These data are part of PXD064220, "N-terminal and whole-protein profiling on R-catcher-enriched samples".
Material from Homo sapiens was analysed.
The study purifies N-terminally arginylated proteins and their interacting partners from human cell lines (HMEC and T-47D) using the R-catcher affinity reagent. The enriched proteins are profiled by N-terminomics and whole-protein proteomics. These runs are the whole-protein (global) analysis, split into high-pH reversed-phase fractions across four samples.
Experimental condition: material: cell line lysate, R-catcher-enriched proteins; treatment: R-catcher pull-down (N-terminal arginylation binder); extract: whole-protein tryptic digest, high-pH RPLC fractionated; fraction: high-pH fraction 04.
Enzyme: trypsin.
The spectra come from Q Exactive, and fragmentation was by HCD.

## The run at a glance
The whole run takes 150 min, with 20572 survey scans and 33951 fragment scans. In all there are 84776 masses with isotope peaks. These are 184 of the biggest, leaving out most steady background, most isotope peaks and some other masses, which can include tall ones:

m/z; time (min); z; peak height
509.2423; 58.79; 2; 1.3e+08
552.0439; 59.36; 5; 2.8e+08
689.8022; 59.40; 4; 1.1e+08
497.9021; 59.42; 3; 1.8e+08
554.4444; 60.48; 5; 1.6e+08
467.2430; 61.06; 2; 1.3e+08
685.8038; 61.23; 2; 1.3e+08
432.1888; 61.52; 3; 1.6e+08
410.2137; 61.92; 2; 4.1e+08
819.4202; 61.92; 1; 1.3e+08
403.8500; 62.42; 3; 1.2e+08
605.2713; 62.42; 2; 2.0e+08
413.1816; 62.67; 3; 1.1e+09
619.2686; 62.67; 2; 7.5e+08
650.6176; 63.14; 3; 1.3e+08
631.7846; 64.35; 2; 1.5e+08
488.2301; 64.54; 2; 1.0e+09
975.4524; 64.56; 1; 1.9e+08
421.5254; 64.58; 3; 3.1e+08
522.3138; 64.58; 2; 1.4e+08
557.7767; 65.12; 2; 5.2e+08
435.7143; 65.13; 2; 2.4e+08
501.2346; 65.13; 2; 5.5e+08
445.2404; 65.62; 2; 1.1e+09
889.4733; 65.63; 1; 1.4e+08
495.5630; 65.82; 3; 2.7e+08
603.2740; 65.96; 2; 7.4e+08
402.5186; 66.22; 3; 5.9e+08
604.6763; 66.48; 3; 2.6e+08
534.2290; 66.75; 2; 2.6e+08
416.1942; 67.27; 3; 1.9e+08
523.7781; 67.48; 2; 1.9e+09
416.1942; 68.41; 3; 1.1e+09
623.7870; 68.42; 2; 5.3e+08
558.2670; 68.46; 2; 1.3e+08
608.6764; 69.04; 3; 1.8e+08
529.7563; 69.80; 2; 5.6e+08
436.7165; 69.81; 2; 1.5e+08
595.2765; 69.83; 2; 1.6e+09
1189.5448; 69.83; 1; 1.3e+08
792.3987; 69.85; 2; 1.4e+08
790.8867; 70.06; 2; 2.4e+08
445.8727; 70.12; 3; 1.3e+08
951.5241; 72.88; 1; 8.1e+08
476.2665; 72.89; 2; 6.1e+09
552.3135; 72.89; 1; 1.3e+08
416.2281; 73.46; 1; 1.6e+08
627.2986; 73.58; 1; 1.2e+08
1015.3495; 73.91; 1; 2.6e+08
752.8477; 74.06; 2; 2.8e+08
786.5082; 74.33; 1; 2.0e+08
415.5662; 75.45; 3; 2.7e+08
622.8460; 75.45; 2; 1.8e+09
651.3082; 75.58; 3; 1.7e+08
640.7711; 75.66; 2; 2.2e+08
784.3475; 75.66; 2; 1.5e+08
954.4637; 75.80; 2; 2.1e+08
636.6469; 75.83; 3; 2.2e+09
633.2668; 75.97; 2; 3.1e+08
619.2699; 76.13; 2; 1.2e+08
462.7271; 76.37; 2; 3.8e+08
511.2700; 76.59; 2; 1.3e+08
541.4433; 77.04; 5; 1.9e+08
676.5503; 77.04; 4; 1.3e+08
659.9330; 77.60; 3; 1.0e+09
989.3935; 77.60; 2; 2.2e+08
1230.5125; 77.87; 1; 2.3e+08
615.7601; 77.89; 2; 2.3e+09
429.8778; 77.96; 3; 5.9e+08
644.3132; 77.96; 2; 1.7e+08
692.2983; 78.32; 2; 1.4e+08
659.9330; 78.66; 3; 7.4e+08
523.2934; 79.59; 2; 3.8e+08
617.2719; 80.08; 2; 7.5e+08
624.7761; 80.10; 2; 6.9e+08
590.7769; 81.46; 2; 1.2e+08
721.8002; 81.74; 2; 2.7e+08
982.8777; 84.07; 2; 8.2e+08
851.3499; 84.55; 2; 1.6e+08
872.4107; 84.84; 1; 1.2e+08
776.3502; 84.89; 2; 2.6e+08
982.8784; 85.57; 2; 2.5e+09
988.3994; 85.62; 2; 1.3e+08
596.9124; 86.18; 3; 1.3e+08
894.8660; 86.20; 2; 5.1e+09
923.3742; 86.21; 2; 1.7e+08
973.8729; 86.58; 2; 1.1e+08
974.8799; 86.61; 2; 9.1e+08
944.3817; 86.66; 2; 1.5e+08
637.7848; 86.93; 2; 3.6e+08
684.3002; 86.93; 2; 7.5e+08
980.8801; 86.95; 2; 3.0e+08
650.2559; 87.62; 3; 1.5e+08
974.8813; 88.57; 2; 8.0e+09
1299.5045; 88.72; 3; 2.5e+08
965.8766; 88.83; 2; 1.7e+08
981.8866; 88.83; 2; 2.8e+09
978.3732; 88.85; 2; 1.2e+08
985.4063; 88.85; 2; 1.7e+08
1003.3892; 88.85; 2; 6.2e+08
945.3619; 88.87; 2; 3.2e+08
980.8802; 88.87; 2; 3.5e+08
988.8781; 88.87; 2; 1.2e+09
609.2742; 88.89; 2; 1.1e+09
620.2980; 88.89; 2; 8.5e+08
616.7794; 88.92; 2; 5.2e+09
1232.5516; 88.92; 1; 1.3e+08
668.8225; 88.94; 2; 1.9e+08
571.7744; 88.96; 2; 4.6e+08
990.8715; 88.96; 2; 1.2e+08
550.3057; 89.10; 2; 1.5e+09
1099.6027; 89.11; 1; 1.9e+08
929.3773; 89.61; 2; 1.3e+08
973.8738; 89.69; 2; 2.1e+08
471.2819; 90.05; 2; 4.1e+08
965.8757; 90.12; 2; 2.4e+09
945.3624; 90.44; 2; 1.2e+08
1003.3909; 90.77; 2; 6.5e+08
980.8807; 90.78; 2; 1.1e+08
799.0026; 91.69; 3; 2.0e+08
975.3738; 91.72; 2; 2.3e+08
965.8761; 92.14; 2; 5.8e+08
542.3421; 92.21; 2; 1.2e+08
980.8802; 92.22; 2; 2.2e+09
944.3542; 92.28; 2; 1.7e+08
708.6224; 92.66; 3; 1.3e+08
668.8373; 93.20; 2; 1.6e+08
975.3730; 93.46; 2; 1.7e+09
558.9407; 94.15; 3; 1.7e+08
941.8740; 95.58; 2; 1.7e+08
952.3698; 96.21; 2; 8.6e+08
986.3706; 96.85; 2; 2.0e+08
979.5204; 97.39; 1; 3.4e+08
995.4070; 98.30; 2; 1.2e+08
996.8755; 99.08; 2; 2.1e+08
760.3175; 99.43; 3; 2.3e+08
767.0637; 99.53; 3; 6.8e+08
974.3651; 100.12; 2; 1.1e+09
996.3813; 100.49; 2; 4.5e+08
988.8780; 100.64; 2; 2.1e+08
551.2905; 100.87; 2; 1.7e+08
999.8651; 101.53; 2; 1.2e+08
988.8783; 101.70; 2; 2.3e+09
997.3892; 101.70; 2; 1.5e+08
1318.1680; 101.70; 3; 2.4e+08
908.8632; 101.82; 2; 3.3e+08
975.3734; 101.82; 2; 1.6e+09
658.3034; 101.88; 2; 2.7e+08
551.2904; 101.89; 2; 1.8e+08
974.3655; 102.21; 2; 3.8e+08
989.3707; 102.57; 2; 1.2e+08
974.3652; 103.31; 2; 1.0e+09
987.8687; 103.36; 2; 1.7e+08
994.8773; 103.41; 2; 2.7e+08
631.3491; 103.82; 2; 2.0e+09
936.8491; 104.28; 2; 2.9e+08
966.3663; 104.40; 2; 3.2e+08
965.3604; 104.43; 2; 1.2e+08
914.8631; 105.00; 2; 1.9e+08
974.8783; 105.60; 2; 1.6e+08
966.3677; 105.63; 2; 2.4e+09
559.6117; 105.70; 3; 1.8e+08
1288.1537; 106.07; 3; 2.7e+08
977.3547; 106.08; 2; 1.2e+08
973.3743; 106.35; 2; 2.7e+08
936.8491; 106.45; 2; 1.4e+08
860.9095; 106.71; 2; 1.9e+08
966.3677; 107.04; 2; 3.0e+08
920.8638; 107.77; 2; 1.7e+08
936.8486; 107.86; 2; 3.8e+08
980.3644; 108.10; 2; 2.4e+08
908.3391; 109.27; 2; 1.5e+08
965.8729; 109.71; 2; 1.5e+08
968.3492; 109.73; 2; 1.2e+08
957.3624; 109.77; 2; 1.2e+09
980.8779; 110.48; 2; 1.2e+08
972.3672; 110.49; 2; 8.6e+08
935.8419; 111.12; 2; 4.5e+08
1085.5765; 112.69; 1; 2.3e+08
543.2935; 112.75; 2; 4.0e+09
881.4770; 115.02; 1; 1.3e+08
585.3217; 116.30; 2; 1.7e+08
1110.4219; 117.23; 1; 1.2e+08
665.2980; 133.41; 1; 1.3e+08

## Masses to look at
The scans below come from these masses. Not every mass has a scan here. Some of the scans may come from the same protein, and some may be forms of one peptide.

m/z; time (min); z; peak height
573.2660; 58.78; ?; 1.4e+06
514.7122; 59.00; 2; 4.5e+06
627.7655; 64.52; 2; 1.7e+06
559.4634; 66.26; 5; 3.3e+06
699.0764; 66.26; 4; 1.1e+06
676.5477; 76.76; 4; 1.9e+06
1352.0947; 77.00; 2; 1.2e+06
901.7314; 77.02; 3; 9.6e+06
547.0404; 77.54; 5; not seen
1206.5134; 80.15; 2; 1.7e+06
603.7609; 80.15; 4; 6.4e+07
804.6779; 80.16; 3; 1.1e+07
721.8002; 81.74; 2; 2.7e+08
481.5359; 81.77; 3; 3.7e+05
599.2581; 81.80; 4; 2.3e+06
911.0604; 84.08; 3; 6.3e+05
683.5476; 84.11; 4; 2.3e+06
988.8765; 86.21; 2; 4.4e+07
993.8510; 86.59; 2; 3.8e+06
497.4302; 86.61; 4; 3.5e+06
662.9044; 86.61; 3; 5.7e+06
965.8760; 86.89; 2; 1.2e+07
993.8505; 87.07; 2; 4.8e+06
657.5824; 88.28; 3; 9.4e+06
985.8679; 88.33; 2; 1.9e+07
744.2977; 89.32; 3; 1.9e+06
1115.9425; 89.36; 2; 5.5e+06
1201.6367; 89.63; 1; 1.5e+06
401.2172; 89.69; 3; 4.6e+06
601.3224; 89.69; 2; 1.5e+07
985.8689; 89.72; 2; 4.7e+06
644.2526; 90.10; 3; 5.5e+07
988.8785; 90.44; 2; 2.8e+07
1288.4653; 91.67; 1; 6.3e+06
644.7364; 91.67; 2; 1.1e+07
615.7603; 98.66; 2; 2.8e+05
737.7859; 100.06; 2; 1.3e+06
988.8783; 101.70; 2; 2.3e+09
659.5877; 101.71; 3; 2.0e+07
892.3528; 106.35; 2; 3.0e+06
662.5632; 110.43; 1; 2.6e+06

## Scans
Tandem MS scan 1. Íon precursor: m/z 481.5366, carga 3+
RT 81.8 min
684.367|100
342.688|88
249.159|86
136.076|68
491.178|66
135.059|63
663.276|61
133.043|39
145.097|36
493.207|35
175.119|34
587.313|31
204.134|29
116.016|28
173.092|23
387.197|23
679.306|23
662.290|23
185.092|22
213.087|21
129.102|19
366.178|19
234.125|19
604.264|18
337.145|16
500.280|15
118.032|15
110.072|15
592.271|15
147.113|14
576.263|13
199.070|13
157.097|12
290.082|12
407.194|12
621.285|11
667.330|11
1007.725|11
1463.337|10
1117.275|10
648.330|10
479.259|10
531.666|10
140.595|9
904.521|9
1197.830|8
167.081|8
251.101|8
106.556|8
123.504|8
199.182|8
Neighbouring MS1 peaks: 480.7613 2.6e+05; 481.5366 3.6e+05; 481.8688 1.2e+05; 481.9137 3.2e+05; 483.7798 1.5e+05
Peak assignments:
y1-H2O 129.102
Imm-C(cam) 133.043
Imm-Y 136.076
y1 147.113
a2 185.092
y2 204.134
b2 213.087
b4 491.178
y4 493.207
a5 576.263
y5 592.271
b5 604.264
y6 679.306
Candidates:
#1 PDYDLC[Carbamidomethyl]SVC[Carbamidomethyl]EGK	0.99

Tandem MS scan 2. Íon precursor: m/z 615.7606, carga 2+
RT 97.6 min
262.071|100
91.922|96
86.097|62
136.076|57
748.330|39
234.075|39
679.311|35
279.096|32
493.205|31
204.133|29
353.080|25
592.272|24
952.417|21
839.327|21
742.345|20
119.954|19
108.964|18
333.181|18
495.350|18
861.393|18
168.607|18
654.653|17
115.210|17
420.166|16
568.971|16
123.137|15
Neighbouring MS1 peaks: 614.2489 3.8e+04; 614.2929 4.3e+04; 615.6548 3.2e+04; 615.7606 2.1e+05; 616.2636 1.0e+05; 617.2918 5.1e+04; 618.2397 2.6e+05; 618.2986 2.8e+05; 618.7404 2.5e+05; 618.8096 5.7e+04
Against scan 1, the neutral mass is about 212.08 Da lighter. Recurring here: that scan's y2, y4, y5 and y6. Moved by the same mass: scan 1's b4 to 279.096 (b2 here).
Peak assignments:
Imm-L/I 86.097
Imm-Y 136.076
y2 204.133
b2 279.096
y7++ 420.166
y4 493.205
y5 592.272
y6 679.311
y7 839.327
y8 952.417
Candidates:
#1 YDLC[Carbamidomethyl]SVC[Carbamidomethyl]EGK	0.99

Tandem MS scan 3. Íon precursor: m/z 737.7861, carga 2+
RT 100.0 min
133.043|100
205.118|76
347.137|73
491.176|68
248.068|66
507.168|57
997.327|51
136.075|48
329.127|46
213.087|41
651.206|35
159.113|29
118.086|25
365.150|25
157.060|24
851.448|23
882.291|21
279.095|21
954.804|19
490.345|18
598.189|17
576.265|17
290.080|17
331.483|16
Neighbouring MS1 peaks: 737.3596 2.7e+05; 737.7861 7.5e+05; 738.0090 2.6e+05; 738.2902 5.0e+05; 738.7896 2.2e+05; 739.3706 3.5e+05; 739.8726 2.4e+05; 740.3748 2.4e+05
Peak assignments:
y1 118.086
a1 133.043
Imm-Y 136.075
y2 205.118
internal PD 213.087
b2 248.068
internal DY 279.095
b3-H2O 329.127
b3 347.137
y3 365.150
internal PDYD 491.176
b4 507.168
b8 997.327
Candidates:
#1 C[Carbamidomethyl]SVC[Carbamidomethyl]PDYDLC[Carbamidomethyl]SV	0.99

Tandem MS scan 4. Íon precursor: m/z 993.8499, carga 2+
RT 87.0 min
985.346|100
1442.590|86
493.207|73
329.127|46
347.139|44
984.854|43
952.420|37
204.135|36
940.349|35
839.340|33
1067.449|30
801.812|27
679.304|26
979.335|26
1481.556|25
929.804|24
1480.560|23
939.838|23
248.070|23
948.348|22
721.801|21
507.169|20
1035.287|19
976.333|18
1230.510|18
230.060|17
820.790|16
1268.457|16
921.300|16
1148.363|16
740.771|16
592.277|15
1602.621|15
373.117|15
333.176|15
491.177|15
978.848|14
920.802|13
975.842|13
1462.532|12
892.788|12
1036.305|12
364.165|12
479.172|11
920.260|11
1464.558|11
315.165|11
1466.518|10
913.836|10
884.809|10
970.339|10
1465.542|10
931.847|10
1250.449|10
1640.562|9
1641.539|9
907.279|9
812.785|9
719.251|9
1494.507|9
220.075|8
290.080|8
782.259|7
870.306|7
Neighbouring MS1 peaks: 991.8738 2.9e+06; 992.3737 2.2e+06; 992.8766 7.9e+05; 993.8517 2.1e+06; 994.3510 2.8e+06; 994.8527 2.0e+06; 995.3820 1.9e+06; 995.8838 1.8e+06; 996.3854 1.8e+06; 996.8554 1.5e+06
Compared with scan 3, this peptide measures about 512.13 Da heavier. The peaks in common include scan 3's b2, b3 and b4.
Peak assignments:
y2 204.135
a2 220.075
b2-H2O 230.060
b2 248.070
internal C[Carbamidomethyl]E 290.080
y3-H2O 315.165
b3-H2O 329.127
y3 333.176
b3 347.139
a4 479.172
y4 493.207
b4 507.169
y5 592.277
y6 679.304
y12++ 740.771
y13++ 820.790
y7 839.340
y15++ 913.836
b7 920.260
y8 952.420
precursor-H2O++ 984.854
precursor-NH3++ 985.346
b8 1035.287
y9 1067.449
b9 1148.363
y10 1230.510
y12-H2O 1462.532
y12 1480.560
y12 M+1 1481.556
b12 1494.507
y13 1640.562
Candidates:
#1 C[Carbamidomethyl]SVC[Carbamidomethyl]PDYDLC[Carbamidomethyl]SVC[Carbamidomethyl]EGK with a calcium ion in place of two protons (+37.947 Da) (unlocalised)	0.90

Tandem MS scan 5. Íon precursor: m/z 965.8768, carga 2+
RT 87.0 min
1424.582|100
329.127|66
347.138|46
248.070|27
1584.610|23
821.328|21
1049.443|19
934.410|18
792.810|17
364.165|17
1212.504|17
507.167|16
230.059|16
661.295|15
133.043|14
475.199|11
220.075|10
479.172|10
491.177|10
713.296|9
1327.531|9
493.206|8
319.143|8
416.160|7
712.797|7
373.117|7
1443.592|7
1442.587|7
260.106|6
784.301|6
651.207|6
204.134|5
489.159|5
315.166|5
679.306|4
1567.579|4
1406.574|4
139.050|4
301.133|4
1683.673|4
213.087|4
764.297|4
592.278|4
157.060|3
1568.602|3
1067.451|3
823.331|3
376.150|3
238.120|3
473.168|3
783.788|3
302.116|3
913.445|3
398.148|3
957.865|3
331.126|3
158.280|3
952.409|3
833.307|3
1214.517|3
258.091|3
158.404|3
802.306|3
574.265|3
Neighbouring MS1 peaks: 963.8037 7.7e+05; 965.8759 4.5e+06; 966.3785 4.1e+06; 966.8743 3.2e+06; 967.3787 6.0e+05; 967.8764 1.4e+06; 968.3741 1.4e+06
Peak assignments: no ion series assigned
Candidates: none found

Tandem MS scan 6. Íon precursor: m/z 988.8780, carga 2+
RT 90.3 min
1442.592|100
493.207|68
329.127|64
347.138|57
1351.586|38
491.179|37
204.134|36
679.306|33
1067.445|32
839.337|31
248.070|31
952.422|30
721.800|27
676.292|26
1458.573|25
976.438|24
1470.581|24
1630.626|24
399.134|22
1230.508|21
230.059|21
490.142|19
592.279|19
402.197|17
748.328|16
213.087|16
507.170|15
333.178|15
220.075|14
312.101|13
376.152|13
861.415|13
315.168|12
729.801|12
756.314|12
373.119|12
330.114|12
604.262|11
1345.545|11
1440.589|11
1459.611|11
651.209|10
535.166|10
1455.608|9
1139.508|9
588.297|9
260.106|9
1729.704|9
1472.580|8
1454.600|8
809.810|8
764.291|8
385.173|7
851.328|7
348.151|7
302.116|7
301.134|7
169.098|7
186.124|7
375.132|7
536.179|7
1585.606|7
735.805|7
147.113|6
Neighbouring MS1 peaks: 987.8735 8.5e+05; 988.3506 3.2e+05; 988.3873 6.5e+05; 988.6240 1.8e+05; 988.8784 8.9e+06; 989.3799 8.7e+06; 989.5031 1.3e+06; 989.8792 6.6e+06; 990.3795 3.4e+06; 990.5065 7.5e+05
Peak assignments: no ion series assigned
Candidates: no confident match

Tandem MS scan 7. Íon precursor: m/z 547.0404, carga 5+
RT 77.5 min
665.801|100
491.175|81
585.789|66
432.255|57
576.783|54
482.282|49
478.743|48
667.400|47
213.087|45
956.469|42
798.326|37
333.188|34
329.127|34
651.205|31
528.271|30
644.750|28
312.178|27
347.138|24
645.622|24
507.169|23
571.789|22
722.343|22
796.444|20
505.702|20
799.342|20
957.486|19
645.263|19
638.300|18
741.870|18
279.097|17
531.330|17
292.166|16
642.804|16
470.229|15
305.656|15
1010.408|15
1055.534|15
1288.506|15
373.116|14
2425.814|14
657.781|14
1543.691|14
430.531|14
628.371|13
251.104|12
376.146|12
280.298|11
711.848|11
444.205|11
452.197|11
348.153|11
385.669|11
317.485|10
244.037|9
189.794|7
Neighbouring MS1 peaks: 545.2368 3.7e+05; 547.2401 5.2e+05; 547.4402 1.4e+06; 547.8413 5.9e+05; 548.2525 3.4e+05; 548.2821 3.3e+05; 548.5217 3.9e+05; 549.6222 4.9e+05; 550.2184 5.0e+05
Peak assignments:
internal PD 213.087
internal DY-CO 251.104
internal DY 279.097
b2 292.166
y2 312.178
internal C[Carbamidomethyl]SV-H2O 329.127
internal C[Carbamidomethyl]SV 347.138
internal C[Carbamidomethyl]PD 373.116
y11+++ 444.205
b3 452.197
y8-NH3++ 470.229
y8++ 478.743
y4 482.282
internal PDYD 491.175
b8++ 505.702
internal C[Carbamidomethyl]SVC[Carbamidomethyl] 507.169
y9++ 528.271
y10-H2O++ 576.783
y10++ 585.789
b5 638.300
b10++ 644.750
y11++ 665.801
y6 667.400
y12++ 722.343
y7 796.444
b6 798.326
y8 956.469
b8 1010.408
y9 1055.534
b10 1288.506
Candidates:
#1 YKC[Carbamidomethyl]SVC[Carbamidomethyl]PDYDLC[Carbamidomethyl]S[Formyl]VC[Carbamidomethyl]EGKGLHR	0.90

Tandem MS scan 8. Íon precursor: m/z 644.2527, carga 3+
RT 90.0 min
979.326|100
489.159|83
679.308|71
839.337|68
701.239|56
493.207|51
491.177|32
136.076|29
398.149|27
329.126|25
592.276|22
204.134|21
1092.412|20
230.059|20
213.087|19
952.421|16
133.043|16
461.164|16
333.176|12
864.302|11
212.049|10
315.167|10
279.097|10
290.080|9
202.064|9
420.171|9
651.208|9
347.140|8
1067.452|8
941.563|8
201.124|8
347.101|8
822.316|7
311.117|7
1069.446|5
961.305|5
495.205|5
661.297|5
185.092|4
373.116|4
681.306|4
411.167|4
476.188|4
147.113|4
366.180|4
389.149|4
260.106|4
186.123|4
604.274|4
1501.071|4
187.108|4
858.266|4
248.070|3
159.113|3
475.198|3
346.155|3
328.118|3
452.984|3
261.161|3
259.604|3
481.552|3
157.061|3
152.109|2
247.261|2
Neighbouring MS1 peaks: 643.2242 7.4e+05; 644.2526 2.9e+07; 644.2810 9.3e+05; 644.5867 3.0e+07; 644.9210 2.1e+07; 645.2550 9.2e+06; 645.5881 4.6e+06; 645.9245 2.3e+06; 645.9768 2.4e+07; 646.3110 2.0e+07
Peak assignments: no ion series assigned
Candidates: no peptide assigned

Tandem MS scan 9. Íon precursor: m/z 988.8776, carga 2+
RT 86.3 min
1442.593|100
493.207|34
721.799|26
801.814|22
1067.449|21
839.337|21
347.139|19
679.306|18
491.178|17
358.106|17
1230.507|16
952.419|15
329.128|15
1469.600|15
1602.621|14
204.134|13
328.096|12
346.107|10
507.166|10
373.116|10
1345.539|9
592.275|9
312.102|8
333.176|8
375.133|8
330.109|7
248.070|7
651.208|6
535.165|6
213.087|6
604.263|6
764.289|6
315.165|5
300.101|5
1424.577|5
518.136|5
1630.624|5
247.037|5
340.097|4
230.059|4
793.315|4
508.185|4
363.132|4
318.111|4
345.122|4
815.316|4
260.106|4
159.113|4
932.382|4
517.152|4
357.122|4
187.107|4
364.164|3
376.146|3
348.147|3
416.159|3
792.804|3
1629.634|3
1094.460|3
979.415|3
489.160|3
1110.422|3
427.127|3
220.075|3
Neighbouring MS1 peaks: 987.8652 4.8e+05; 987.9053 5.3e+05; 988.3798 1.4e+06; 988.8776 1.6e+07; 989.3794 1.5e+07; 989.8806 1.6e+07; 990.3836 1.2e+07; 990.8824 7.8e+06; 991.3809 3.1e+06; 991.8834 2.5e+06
Peak assignments: no ion series assigned
Candidates: no reliable match

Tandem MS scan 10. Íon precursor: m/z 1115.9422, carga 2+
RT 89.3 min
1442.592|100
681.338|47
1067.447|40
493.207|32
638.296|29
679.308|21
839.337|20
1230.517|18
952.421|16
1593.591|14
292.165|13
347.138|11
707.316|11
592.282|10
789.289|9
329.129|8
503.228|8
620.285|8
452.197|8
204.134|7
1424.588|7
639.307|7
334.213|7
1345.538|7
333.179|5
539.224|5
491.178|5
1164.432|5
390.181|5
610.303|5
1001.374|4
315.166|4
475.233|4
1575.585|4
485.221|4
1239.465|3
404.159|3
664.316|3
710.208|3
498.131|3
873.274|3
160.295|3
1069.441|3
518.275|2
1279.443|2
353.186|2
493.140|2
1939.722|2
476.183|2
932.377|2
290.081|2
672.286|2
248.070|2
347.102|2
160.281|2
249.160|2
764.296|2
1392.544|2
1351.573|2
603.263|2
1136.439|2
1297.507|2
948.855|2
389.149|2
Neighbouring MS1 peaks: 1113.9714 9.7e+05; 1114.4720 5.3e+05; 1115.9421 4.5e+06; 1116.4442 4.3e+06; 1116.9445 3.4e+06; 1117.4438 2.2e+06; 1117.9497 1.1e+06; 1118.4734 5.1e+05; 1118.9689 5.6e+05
Relative to scan 1, this peptide measures about 788.28 Da heavier. Shared peaks include that scan's y2, y4, y5 and y6. Moved by the same mass: that scan's b2 to 1001.374 (b8 here), b5 to 1392.544 (b11 here).
Peak assignments:
y2 204.134
internal C[Carbamidomethyl]S 248.070
internal C[Carbamidomethyl]E 290.081
b2 292.165
y3-H2O 315.166
internal C[Carbamidomethyl]SV-H2O 329.129
y3 333.179
internal C[Carbamidomethyl]EG 347.102
internal C[Carbamidomethyl]SV 347.138
internal DLC[Carbamidomethyl] 389.149
b3 452.197
internal KC[Carbamidomethyl]SV 475.233
y4-NH3 476.183
internal PDYD 491.178
y4 493.207
internal C[Carbamidomethyl]SVC[Trioxidation] 498.131
b4 539.224
y5 592.282
a5 610.303
b5-H2O 620.285
b5 638.296
y6 679.308
internal PDYDLC[Carbamidomethyl] 764.296
b6 789.289
y7 839.337
y8 952.421
b8 1001.374
y9 1067.447
a9 1136.439
b9 1164.432
y10 1230.517
y11 1345.538
b11 1392.544
y12-H2O 1424.588
y12 1442.592
y13-H2O 1575.585
y13 1593.591
y16 1939.722
Candidates:
#1 YKC[Carbamidomethyl]SVC[Trioxidation]PDYDLC[Carbamidomethyl]SVC[Carbamidomethyl]EGK	0.90

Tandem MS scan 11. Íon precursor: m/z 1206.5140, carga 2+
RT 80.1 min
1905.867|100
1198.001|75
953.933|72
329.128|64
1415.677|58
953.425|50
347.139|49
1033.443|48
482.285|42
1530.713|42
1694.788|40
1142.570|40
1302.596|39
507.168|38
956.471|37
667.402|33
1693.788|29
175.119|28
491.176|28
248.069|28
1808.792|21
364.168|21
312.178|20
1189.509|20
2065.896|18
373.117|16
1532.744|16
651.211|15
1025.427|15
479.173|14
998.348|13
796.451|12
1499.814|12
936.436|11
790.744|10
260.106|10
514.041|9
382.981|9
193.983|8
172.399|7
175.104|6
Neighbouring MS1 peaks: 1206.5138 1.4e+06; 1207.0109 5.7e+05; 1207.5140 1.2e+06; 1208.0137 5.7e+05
Relative to scan 3, this peptide measures about 937.46 Da heavier. Shared peaks include that scan's b2, b3 and b4. Moved by the same mass: that scan's y2 to 1142.570 (y10 here), y3 to 1302.596 (y11 here).
Peak assignments:
y1 175.119
b2 248.069
internal VC[Carbamidomethyl] 260.106
y2 312.178
b3-H2O 329.128
b3 347.139
internal C[Carbamidomethyl]PD 373.117
a4 479.173
y4 482.285
internal PDYD 491.176
b4 507.168
y6 667.402
y7 796.451
y16++ 953.425
y16++ M+1 953.933
y8 956.471
y17++ 1033.443
y10 1142.570
precursor-NH3++ 1198.001
y11 1302.596
y12 1415.677
y13 1530.713
y14 1693.788
y14 M+1 1694.788
y15 1808.792
y16 1905.867
y17 2065.896
Candidates:
#1 C[Carbamidomethyl]SVC[Carbamidomethyl]PDYDLC[Carbamidomethyl]SVC[Carbamidomethyl]EGKGLHR	0.99

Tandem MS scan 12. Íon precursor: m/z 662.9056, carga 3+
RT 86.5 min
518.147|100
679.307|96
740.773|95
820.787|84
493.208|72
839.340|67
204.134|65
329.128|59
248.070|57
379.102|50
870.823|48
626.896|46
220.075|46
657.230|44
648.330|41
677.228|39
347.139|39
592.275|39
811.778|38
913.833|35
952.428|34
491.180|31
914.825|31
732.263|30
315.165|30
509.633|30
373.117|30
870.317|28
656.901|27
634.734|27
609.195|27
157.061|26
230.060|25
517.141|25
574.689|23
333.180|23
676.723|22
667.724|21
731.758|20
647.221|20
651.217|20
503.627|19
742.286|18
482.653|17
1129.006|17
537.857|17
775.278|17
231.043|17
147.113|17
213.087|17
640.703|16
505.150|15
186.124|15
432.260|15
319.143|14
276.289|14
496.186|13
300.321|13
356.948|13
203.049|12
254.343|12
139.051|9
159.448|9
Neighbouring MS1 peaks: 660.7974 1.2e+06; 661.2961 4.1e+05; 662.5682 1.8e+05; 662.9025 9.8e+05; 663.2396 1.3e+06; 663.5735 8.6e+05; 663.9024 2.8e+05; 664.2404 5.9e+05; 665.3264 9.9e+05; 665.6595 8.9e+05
Same neutral mass as scan 4, at another charge. A modification may sit on another residue here, which would move the fragments between the two sites. The peaks in common include scan 4's y4, y5, y6, y7, y8, y12++, y13++ and y15++.
Peak assignments:
y1 147.113
y2-H2O 186.124
y2 204.134
internal PD 213.087
a2 220.075
b2-H2O 230.060
b2 248.070
y3-H2O 315.165
a3 319.143
b3-H2O 329.128
y3 333.180
b3 347.139
internal C[Carbamidomethyl]PD 373.117
y4 493.208
y5 592.275
y10++ 634.734
precursor-H2O+++ 656.901
precursor-NH3+++ 657.230
y6 679.307
y12-NH3++ 732.263
y12++ 740.773
y13-H2O++ 811.778
y13++ 820.787
y7 839.340
y14++ 870.317
y14++ M+1 870.823
y15++ 913.833
y8 952.428
Candidates:
#1 C[Carbamidomethyl]SVC[Carbamidomethyl]PDYDLC[Carbamidomethyl]SVC[Carbamidomethyl]EGK plus a calcium ion in place of two protons (+37.947 Da), site not determined	0.90

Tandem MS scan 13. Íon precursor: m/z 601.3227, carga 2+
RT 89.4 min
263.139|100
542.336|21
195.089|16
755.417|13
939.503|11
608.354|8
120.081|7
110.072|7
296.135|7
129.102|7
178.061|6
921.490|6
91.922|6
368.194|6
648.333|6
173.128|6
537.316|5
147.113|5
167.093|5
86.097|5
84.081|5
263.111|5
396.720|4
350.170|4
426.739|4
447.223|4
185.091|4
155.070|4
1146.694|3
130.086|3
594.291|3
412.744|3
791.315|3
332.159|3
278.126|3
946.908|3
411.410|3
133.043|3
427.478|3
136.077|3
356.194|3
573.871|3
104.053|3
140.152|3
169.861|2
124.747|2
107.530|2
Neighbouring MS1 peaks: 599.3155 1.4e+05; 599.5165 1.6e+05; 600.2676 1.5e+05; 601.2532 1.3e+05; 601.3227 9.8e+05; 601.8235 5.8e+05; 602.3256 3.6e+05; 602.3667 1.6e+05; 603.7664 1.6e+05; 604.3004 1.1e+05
Peak assignments:
Imm-K-NH3 84.081
Imm-L/I 86.097
Imm-H 110.072
Imm-F 120.081
a2 167.093
internal PS 185.091
b2 195.089
y2 263.139
b3-H2O 278.126
b3 296.135
y3-H2O 332.159
y3 350.170
b8++ 426.739
y4 447.223
b5 537.316
y5 594.291
b6 608.354
b7 755.417
b9-H2O 921.490
b9 939.503
Candidates:
#1 GHTKLAFPSPF	0.99

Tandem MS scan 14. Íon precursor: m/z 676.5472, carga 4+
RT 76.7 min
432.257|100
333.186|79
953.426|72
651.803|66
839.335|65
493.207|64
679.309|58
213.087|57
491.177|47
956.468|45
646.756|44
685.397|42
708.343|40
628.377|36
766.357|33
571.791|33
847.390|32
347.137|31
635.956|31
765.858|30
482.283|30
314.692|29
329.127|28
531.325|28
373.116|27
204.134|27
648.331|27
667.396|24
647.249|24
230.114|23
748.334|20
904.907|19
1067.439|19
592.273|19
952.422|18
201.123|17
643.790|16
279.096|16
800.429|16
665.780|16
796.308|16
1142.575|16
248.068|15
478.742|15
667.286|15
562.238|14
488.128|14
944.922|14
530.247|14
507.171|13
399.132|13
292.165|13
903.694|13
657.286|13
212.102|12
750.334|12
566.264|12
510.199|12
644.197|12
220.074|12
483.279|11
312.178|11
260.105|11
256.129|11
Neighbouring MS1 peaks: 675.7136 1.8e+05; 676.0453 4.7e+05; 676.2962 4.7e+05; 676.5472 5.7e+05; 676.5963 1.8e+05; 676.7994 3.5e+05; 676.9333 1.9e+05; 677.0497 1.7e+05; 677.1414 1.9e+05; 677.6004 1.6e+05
Relative to scan 7, this peptide measures about 28.01 Da lighter. The peaks in common include scan 7's b2, y2, y4, y6, y8 and y8++. Shifted by that mass, divided by the ion's charge: scan 7's y10++ to 571.791, y11++ to 651.803, y12++ to 708.343.
Peak assignments:
y5+++ 204.134
b2 292.165
y2 312.178
internal C[Carbamidomethyl]SV-H2O 329.127
internal C[Carbamidomethyl]SV 347.137
internal C[Carbamidomethyl]PD 373.116
y8++ 478.742
y4 482.283
internal PDYD 491.177
internal C[Carbamidomethyl]SVC[Carbamidomethyl] 507.171
y10++ 571.791
y16+++ 635.956
y11++ 651.803
y6 667.396
y12++ 708.343
y13++ 765.858
y13++ M+1 766.357
y14++ 847.390
y15++ 904.907
y16-NH3++ 944.922
y16++ 953.426
y8 956.468
y10 1142.575
Candidates:
#1 YKC[Carbamidomethyl]SVC[Carbamidomethyl]PDYDLC[Carbamidomethyl]SVC[Carbamidomethyl]EGKGLHR	0.99

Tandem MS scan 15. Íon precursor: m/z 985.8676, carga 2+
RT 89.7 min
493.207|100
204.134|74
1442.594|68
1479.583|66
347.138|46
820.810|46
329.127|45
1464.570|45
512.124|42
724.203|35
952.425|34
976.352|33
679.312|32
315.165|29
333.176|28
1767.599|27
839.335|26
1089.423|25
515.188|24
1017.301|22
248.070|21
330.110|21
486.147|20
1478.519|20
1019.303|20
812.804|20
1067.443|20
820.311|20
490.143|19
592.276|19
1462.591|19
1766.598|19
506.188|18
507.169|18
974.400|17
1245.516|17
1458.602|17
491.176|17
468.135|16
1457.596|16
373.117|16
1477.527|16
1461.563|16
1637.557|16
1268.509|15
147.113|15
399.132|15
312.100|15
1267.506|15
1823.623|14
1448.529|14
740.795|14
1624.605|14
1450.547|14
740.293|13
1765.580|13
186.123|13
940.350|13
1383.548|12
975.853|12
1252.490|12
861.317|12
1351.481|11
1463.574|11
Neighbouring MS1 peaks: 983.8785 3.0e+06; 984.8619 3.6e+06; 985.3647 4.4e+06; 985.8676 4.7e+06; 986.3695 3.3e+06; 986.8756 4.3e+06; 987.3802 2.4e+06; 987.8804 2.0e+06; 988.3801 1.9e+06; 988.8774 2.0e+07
Against scan 4, the neutral mass is about 15.96 Da lighter. Recurring here: scan 4's b4, y2, y3, y4, y5, y6, y7 and y8. Moved by the same mass, divided by the ion's charge: scan 4's b12 to 1478.519, y12 to 1464.570, y13 to 1624.605, y13++ to 812.804.
Peak assignments:
y1 147.113
y2-H2O 186.123
y2 204.134
b2 248.070
y3-H2O 315.165
b3-H2O 329.127
y3 333.176
b3 347.138
internal C[Carbamidomethyl]PD 373.117
y4 493.207
b4 507.169
y5 592.276
y6 679.312
y13++ 812.804
y7 839.335
y8 952.425
y9 1089.423
y10 1252.490
a12 1450.547
y12 1464.570
b12 1478.519
y13 1624.605
b14 1767.599
Candidates:
#1 C[Carbamidomethyl]SVC[Carbamidomethyl]PDYDLC[Carbamidomethyl]SVC[Carbamidomethyl]EGK with a sodium ion in place of a proton (+21.982 Da) (unlocalised)	0.90

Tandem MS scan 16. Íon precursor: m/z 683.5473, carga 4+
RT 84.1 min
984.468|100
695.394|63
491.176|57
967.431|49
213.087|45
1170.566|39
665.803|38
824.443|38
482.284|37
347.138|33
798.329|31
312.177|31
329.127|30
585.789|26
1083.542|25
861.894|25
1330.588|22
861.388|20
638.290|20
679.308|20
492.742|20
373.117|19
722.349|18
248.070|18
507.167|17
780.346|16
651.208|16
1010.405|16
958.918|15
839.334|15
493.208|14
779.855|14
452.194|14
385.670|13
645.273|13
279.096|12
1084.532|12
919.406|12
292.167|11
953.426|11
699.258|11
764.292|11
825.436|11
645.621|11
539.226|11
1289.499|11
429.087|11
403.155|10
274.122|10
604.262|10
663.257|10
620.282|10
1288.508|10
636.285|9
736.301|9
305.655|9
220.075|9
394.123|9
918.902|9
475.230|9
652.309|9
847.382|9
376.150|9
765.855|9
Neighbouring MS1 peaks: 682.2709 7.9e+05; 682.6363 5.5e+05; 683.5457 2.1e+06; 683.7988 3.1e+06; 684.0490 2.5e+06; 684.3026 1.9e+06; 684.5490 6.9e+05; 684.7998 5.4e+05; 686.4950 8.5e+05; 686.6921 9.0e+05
Same neutral mass as scan 7, at another charge, but 7 min later. A modification may sit on another residue here, which would move the fragments between the two sites. Shared peaks include that scan's b6, b8, b10, y2, y4, y10++, y11++ and y12++.
Peak assignments:
internal PD 213.087
internal C[Carbamidomethyl]S-CO 220.075
internal C[Carbamidomethyl]S 248.070
internal LC[Carbamidomethyl] 274.122
internal DY 279.096
b2 292.167
y2 312.177
internal C[Carbamidomethyl]SV-H2O 329.127
internal C[Carbamidomethyl]SV 347.138
internal C[Carbamidomethyl]PD 373.117
internal PDY 376.150
internal DYD 394.123
b3 452.194
internal KC[Carbamidomethyl]SV 475.230
y4 482.284
internal PDYD 491.176
y8++ 492.742
internal C[Carbamidomethyl]SVC[Carbamidomethyl] 507.167
b4 539.226
y10++ 585.789
internal PDYDL 604.262
b5-H2O 620.282
b5 638.290
y11++ 665.803
y6 695.394
y12++ 722.349
internal PDYDLC[Carbamidomethyl] 764.292
y13++ 779.855
b6 798.329
y7 824.443
y14++ 861.388
y14++ M+1 861.894
y15++ 918.902
y15++ M+1 919.406
y16-NH3++ 958.918
y16++ 967.431
y8 984.468
b8 1010.405
y9 1083.542
y10 1170.566
b10 1288.508
y11 1330.588
Candidates:
#1 YKC[Carbamidomethyl]SVC[Carbamidomethyl]PDYDLC[Carbamidomethyl]SVC[Carbamidomethyl]EGK[Formyl]GLHR	0.90

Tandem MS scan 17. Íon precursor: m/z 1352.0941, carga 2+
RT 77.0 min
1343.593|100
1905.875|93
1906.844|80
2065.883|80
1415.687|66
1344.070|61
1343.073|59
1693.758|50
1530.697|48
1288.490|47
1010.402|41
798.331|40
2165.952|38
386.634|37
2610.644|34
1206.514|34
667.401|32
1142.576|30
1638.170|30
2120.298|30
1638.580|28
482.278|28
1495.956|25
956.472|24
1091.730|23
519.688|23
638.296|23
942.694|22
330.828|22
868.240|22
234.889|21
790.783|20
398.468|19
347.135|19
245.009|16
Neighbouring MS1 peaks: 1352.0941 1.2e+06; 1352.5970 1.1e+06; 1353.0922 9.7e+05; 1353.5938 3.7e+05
The same neutral mass as scan 14, at another charge and at about the same time. Shared peaks include scan 14's y4, y6, y8 and y10.
Peak assignments:
internal C[Carbamidomethyl]SV 347.135
y4 482.278
b5 638.296
y6 667.401
b6 798.331
y8 956.472
b8 1010.402
y10 1142.576
y20++ 1206.514
b10 1288.490
precursor-H2O++ 1343.073
precursor-NH3++ 1343.593
y12 1415.687
y13 1530.697
y14 1693.758
y16 1905.875
y17 2065.883
Candidates:
#1 YKC[Carbamidomethyl]SVC[Carbamidomethyl]PDYDLC[Carbamidomethyl]SVC[Carbamidomethyl]EGKGLHR	0.90

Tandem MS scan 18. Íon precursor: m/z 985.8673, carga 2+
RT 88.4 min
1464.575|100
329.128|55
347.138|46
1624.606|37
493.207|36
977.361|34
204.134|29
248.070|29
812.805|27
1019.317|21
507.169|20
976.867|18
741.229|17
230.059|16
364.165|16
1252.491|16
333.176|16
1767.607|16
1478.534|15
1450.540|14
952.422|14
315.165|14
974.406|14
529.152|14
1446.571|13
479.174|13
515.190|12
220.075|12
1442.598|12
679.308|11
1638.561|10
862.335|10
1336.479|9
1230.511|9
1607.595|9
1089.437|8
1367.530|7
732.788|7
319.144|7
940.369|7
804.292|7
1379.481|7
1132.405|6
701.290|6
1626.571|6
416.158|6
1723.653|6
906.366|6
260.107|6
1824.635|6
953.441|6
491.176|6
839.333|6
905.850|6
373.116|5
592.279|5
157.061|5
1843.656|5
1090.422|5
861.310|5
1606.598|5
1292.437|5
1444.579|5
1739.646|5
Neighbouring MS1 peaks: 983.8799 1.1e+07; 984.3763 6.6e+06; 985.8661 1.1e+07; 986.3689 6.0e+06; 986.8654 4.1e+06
Same precursor as scan 15. A modification may sit on another residue here, which would move the fragments between the two sites. Shared peaks include that scan's y4, y5, y6, y7, y8, y12, y13 and y13++.
Peak assignments:
y2 204.134
a2 220.075
b2-H2O 230.059
b2 248.070
internal VC[Carbamidomethyl] 260.107
y3-H2O 315.165
a3 319.144
b3-H2O 329.128
y3 333.176
b3 347.138
a4 479.174
y4 493.207
b4 507.169
y5 592.279
y6 679.308
y12++ 732.788
b6 741.229
y13-NH3++ 804.292
y13++ 812.805
y7 839.333
y14++ 862.335
y15++ 905.850
y8 952.422
precursor-H2O++ 976.867
precursor-NH3++ 977.361
b8 1019.317
b9 1132.405
y10 1230.511
b10 1292.437
y11 1367.530
b11 1379.481
y12-H2O 1446.571
a12 1450.540
y12 1464.575
b12 1478.534
y13-H2O 1606.598
y13-H2O M+1 1607.595
y13 1624.606
b13 1638.561
y14 1723.653
b14 1767.607
b15 1824.635
Candidates:
#1 C[Carbamidomethyl]SVC[Carbamidomethyl]PDYDLC[Carbamidomethyl]SVC[Carbamidomethyl]EGK with a sodium ion in place of a proton (+21.982 Da); the site is not settled	0.90

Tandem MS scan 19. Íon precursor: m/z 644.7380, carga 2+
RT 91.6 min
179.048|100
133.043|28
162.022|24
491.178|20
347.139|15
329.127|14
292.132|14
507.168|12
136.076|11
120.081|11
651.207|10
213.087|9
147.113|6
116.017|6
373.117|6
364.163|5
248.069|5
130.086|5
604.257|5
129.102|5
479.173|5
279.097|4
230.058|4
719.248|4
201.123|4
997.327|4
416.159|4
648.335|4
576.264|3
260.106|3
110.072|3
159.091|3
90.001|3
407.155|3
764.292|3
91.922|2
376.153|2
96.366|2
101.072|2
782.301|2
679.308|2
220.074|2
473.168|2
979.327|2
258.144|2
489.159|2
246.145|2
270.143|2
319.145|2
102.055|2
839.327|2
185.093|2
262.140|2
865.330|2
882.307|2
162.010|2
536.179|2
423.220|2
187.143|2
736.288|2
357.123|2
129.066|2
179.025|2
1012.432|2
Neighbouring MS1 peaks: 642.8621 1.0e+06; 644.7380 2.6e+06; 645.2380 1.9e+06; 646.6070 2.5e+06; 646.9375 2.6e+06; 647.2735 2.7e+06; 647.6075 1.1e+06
Relative to scan 3, this peptide measures about 186.10 Da lighter. Recurring here: that scan's b2, b3, b4 and b8. Moved by the same mass: scan 3's y3 to 179.048 (y1 here).
Peak assignments:
a1 133.043
Imm-Y 136.076
y1 179.048
internal PD-CO 185.093
internal PD 213.087
a2 220.074
b2-H2O 230.058
b2 248.069
internal VC[Carbamidomethyl] 260.106
internal DY 279.097
y2 292.132
a3 319.145
b3-H2O 329.127
b3 347.139
internal C[Carbamidomethyl]PD 373.117
y3 407.155
a4 479.173
b4-H2O 489.159
internal PDYD 491.178
b4 507.168
internal C[Carbamidomethyl]PDY 536.179
internal PDYDL 604.257
b6 719.248
y6-H2O 764.292
y6 782.301
b7 882.307
b8-H2O 979.327
b8 997.327
Candidates:
#1 C[Carbamidomethyl]SVC[Carbamidomethyl]PDYDLC[Carbamidomethyl]	0.99

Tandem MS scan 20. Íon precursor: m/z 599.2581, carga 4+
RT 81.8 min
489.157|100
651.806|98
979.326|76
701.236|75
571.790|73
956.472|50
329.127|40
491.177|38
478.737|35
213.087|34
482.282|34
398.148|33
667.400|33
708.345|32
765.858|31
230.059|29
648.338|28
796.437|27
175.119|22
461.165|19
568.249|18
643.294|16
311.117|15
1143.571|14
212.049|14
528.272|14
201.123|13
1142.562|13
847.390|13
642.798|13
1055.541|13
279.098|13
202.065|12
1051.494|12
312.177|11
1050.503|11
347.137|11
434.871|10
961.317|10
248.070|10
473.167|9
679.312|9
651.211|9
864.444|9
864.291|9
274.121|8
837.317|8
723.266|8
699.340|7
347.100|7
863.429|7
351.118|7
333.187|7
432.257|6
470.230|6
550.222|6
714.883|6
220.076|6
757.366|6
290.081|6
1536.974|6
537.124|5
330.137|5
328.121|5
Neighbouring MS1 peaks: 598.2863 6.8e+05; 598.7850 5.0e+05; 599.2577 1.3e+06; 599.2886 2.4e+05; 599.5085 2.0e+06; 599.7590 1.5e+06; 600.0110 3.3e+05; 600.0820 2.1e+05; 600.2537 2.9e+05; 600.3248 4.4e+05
Peak assignments: no ion series assigned
Candidates: none found

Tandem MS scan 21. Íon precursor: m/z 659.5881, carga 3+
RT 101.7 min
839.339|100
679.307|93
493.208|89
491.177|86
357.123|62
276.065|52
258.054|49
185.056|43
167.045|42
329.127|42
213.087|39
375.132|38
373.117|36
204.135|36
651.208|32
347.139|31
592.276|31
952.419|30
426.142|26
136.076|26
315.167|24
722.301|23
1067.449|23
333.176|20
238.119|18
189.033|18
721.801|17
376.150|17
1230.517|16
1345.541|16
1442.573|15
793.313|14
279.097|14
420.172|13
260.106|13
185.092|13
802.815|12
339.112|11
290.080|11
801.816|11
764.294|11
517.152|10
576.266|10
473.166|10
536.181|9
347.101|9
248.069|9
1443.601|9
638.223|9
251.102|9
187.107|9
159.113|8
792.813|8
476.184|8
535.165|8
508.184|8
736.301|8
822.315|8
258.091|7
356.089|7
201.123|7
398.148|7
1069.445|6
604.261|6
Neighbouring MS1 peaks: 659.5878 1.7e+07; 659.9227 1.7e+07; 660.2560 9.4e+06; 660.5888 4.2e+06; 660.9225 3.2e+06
Compared with scan 15, this peptide measures about 6.02 Da heavier. Shared peaks include scan 15's y2, y3, y4, y5, y6, y7 and y8.
Peak assignments:
Imm-Y 136.076
internal PD-CO 185.092
y2-NH3 187.107
b1 189.033
y2 204.135
internal PD 213.087
a2 248.069
internal DY-CO 251.102
b2-H2O 258.054
internal C[Carbamidomethyl]P 258.091
internal VC[Carbamidomethyl] 260.106
b2 276.065
internal DY 279.097
internal C[Carbamidomethyl]E 290.080
y3-H2O 315.167
y3 333.176
internal C[Carbamidomethyl]EG 347.101
a3 347.139
b3-H2O 357.123
internal C[Carbamidomethyl]PD 373.117
b3 375.132
internal PDY 376.150
y7++ 420.172
y4-NH3 476.184
internal PDYD 491.177
y4 493.208
b4-H2O 517.152
b4 535.165
internal C[Carbamidomethyl]PDY 536.181
y5 592.276
internal PDYDL 604.261
y6 679.307
y12++ 721.801
y12++ M+1 722.301
internal PDYDLC[Carbamidomethyl] 764.294
y13-H2O++ 792.813
y13-H2O++ M+1 793.313
y13++ 801.816
y7-NH3 822.315
y7 839.339
y8 952.419
y9 1067.449
y10 1230.517
y11 1345.541
y12 1442.573
Candidates:
#1 [Formyl]-C[Carbamidomethyl]SVC[Carbamidomethyl]PDYDLC[Carbamidomethyl]SVC[Carbamidomethyl]EGK	0.90

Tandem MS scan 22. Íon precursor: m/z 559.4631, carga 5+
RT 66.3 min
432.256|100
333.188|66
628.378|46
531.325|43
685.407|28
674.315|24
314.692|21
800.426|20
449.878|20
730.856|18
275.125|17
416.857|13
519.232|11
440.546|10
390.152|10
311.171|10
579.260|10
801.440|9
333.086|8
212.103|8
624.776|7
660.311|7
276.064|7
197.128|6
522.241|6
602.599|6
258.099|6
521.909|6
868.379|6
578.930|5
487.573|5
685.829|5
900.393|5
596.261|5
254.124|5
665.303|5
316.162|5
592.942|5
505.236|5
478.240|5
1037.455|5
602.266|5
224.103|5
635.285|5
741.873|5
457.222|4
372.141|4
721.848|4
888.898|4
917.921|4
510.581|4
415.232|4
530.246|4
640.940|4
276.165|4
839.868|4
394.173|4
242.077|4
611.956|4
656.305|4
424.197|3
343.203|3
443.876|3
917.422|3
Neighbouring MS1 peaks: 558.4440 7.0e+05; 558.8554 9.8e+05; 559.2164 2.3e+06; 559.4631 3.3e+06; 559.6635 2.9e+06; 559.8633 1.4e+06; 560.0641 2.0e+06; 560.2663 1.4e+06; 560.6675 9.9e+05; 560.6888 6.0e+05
Peak assignments:
internal PV 197.128
internal PN 212.103
internal C[Carbamidomethyl]D 276.064
y2 276.165
internal PNV 311.171
y6++ 314.692
y3-NH3 316.162
internal C[Carbamidomethyl]DG 333.086
y3 333.188
y7++ 343.203
y4-NH3 415.232
y4 432.256
y5 531.325
y6 628.378
y17-H2O++ 917.422
b16++ 917.921
Candidates:
#1 QEAPRNM[Oxidation]VHPNVIC[Carbamidomethyl]DGC[Carbamidomethyl]NGPVVGTR	0.85

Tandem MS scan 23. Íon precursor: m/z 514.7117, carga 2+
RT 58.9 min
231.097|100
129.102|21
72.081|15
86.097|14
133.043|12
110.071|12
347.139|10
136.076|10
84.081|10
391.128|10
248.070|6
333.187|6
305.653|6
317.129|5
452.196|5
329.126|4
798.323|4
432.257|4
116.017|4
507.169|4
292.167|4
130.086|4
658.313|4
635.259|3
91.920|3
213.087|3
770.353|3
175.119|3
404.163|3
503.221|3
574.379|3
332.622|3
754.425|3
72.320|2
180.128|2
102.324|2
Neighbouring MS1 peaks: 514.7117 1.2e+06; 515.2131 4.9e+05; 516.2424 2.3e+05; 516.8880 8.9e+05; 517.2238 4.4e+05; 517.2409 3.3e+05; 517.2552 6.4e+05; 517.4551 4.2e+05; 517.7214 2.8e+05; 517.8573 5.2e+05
Relative to scan 10, the neutral mass is about 1202.46 Da lighter. Shared peaks include scan 10's b2 and b3. Moved by the same mass: scan 10's y13 to 391.128 (y3 here).
Peak assignments:
Imm-V 72.081
Imm-K-NH3 84.081
Imm-C(cam) 133.043
Imm-Y 136.076
y2-H2O 213.087
y2 231.097
internal C[Carbamidomethyl]S 248.070
b2 292.167
internal C[Carbamidomethyl]SV-H2O 329.126
internal C[Carbamidomethyl]SV 347.139
y3 391.128
b3 452.196
internal C[Carbamidomethyl]SVC[Carbamidomethyl] 507.169
b6 798.323
Candidates:
#1 YKC[Carbamidomethyl]SVC[Carbamidomethyl]PD	0.95

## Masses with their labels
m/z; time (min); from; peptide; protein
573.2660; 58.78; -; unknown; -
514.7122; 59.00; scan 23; YKC[Carbamidomethyl]SVC[Carbamidomethyl]PD; SQSTM1
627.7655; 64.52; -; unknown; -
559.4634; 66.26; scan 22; QEAPRNM[Oxidation]VHPNVIC[Carbamidomethyl]DGC[Carbamidomethyl]NGPVVGTR; SQSTM1
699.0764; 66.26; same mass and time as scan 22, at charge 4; QEAPRNM[Oxidation]VHPNVIC[Carbamidomethyl]DGC[Carbamidomethyl]NGPVVGTR; SQSTM1
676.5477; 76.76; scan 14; YKC[Carbamidomethyl]SVC[Carbamidomethyl]PDYDLC[Carbamidomethyl]SVC[Carbamidomethyl]EGKGLHR; SQSTM1
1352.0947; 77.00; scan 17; YKC[Carbamidomethyl]SVC[Carbamidomethyl]PDYDLC[Carbamidomethyl]SVC[Carbamidomethyl]EGKGLHR; SQSTM1
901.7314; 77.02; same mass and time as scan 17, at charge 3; YKC[Carbamidomethyl]SVC[Carbamidomethyl]PDYDLC[Carbamidomethyl]SVC[Carbamidomethyl]EGKGLHR; SQSTM1
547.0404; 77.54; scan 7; YKC[Carbamidomethyl]SVC[Carbamidomethyl]PDYDLC[Carbamidomethyl]S[Formyl]VC[Carbamidomethyl]EGKGLHR; SQSTM1
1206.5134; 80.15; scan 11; C[Carbamidomethyl]SVC[Carbamidomethyl]PDYDLC[Carbamidomethyl]SVC[Carbamidomethyl]EGKGLHR; SQSTM1
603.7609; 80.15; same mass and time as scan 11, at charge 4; C[Carbamidomethyl]SVC[Carbamidomethyl]PDYDLC[Carbamidomethyl]SVC[Carbamidomethyl]EGKGLHR; SQSTM1
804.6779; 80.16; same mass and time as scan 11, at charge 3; C[Carbamidomethyl]SVC[Carbamidomethyl]PDYDLC[Carbamidomethyl]SVC[Carbamidomethyl]EGKGLHR; SQSTM1
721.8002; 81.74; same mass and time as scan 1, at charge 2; PDYDLC[Carbamidomethyl]SVC[Carbamidomethyl]EGK; SQSTM1
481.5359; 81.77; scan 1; PDYDLC[Carbamidomethyl]SVC[Carbamidomethyl]EGK; SQSTM1
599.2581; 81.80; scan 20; unknown; -
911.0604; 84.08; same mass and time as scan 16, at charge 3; YKC[Carbamidomethyl]SVC[Carbamidomethyl]PDYDLC[Carbamidomethyl]SVC[Carbamidomethyl]EGK[Formyl]GLHR; SQSTM1
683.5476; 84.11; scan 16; YKC[Carbamidomethyl]SVC[Carbamidomethyl]PDYDLC[Carbamidomethyl]SVC[Carbamidomethyl]EGK[Formyl]GLHR; SQSTM1
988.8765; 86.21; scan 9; unknown; -
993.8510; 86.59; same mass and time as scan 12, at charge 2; C[Carbamidomethyl]SVC[Carbamidomethyl]PDYDLC[Carbamidomethyl]SVC[Carbamidomethyl]EGK plus a calcium ion in place of two protons (+37.947 Da), site not determined; SQSTM1
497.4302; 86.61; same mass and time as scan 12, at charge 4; C[Carbamidomethyl]SVC[Carbamidomethyl]PDYDLC[Carbamidomethyl]SVC[Carbamidomethyl]EGK, carrying a calcium ion in place of two protons (+37.947 Da) at an undetermined site; SQSTM1
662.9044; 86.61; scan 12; C[Carbamidomethyl]SVC[Carbamidomethyl]PDYDLC[Carbamidomethyl]SVC[Carbamidomethyl]EGK with a calcium ion in place of two protons (+37.947 Da); the site is not settled; SQSTM1
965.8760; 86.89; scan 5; unknown; -
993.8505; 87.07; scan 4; C[Carbamidomethyl]SVC[Carbamidomethyl]PDYDLC[Carbamidomethyl]SVC[Carbamidomethyl]EGK plus a calcium ion in place of two protons (+37.947 Da), site not determined; SQSTM1
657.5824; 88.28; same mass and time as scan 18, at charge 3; C[Carbamidomethyl]SVC[Carbamidomethyl]PDYDLC[Carbamidomethyl]SVC[Carbamidomethyl]EGK plus a sodium ion in place of a proton (+21.982 Da), site not determined; SQSTM1
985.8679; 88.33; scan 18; C[Carbamidomethyl]SVC[Carbamidomethyl]PDYDLC[Carbamidomethyl]SVC[Carbamidomethyl]EGK and a sodium ion in place of a proton (+21.982 Da), position not fixed by the fragments; SQSTM1
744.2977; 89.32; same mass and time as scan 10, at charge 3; YKC[Carbamidomethyl]SVC[Trioxidation]PDYDLC[Carbamidomethyl]SVC[Carbamidomethyl]EGK; SQSTM1
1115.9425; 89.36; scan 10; YKC[Carbamidomethyl]SVC[Trioxidation]PDYDLC[Carbamidomethyl]SVC[Carbamidomethyl]EGK; SQSTM1
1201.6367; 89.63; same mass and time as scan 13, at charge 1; GHTKLAFPSPF; SQSTM1
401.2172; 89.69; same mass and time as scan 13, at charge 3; GHTKLAFPSPF; SQSTM1
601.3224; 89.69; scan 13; GHTKLAFPSPF; SQSTM1
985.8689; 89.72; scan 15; C[Carbamidomethyl]SVC[Carbamidomethyl]PDYDLC[Carbamidomethyl]SVC[Carbamidomethyl]EGK + a sodium ion in place of a proton (+21.982 Da) (site open); SQSTM1
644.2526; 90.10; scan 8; unknown; -
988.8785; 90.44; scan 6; unknown; -
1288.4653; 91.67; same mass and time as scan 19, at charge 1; C[Carbamidomethyl]SVC[Carbamidomethyl]PDYDLC[Carbamidomethyl]; SQSTM1
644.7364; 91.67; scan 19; C[Carbamidomethyl]SVC[Carbamidomethyl]PDYDLC[Carbamidomethyl]; SQSTM1
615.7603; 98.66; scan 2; YDLC[Carbamidomethyl]SVC[Carbamidomethyl]EGK; SQSTM1
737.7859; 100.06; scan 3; C[Carbamidomethyl]SVC[Carbamidomethyl]PDYDLC[Carbamidomethyl]SV; SQSTM1
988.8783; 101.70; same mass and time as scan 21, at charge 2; [Formyl]-C[Carbamidomethyl]SVC[Carbamidomethyl]PDYDLC[Carbamidomethyl]SVC[Carbamidomethyl]EGK; SQSTM1
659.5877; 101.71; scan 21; [Formyl]-C[Carbamidomethyl]SVC[Carbamidomethyl]PDYDLC[Carbamidomethyl]SVC[Carbamidomethyl]EGK; SQSTM1
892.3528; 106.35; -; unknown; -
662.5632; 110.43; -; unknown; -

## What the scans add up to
- Scans 1, 2, 3, 4, 7, 10, 11, 12, 13, 14, 15, 16, 17, 18, 19, 21, 22 and 23: 11 peptides of Sequestosome-1 (SQSTM1, Q13501). These scans cover residues 115-172 of its 440 residues.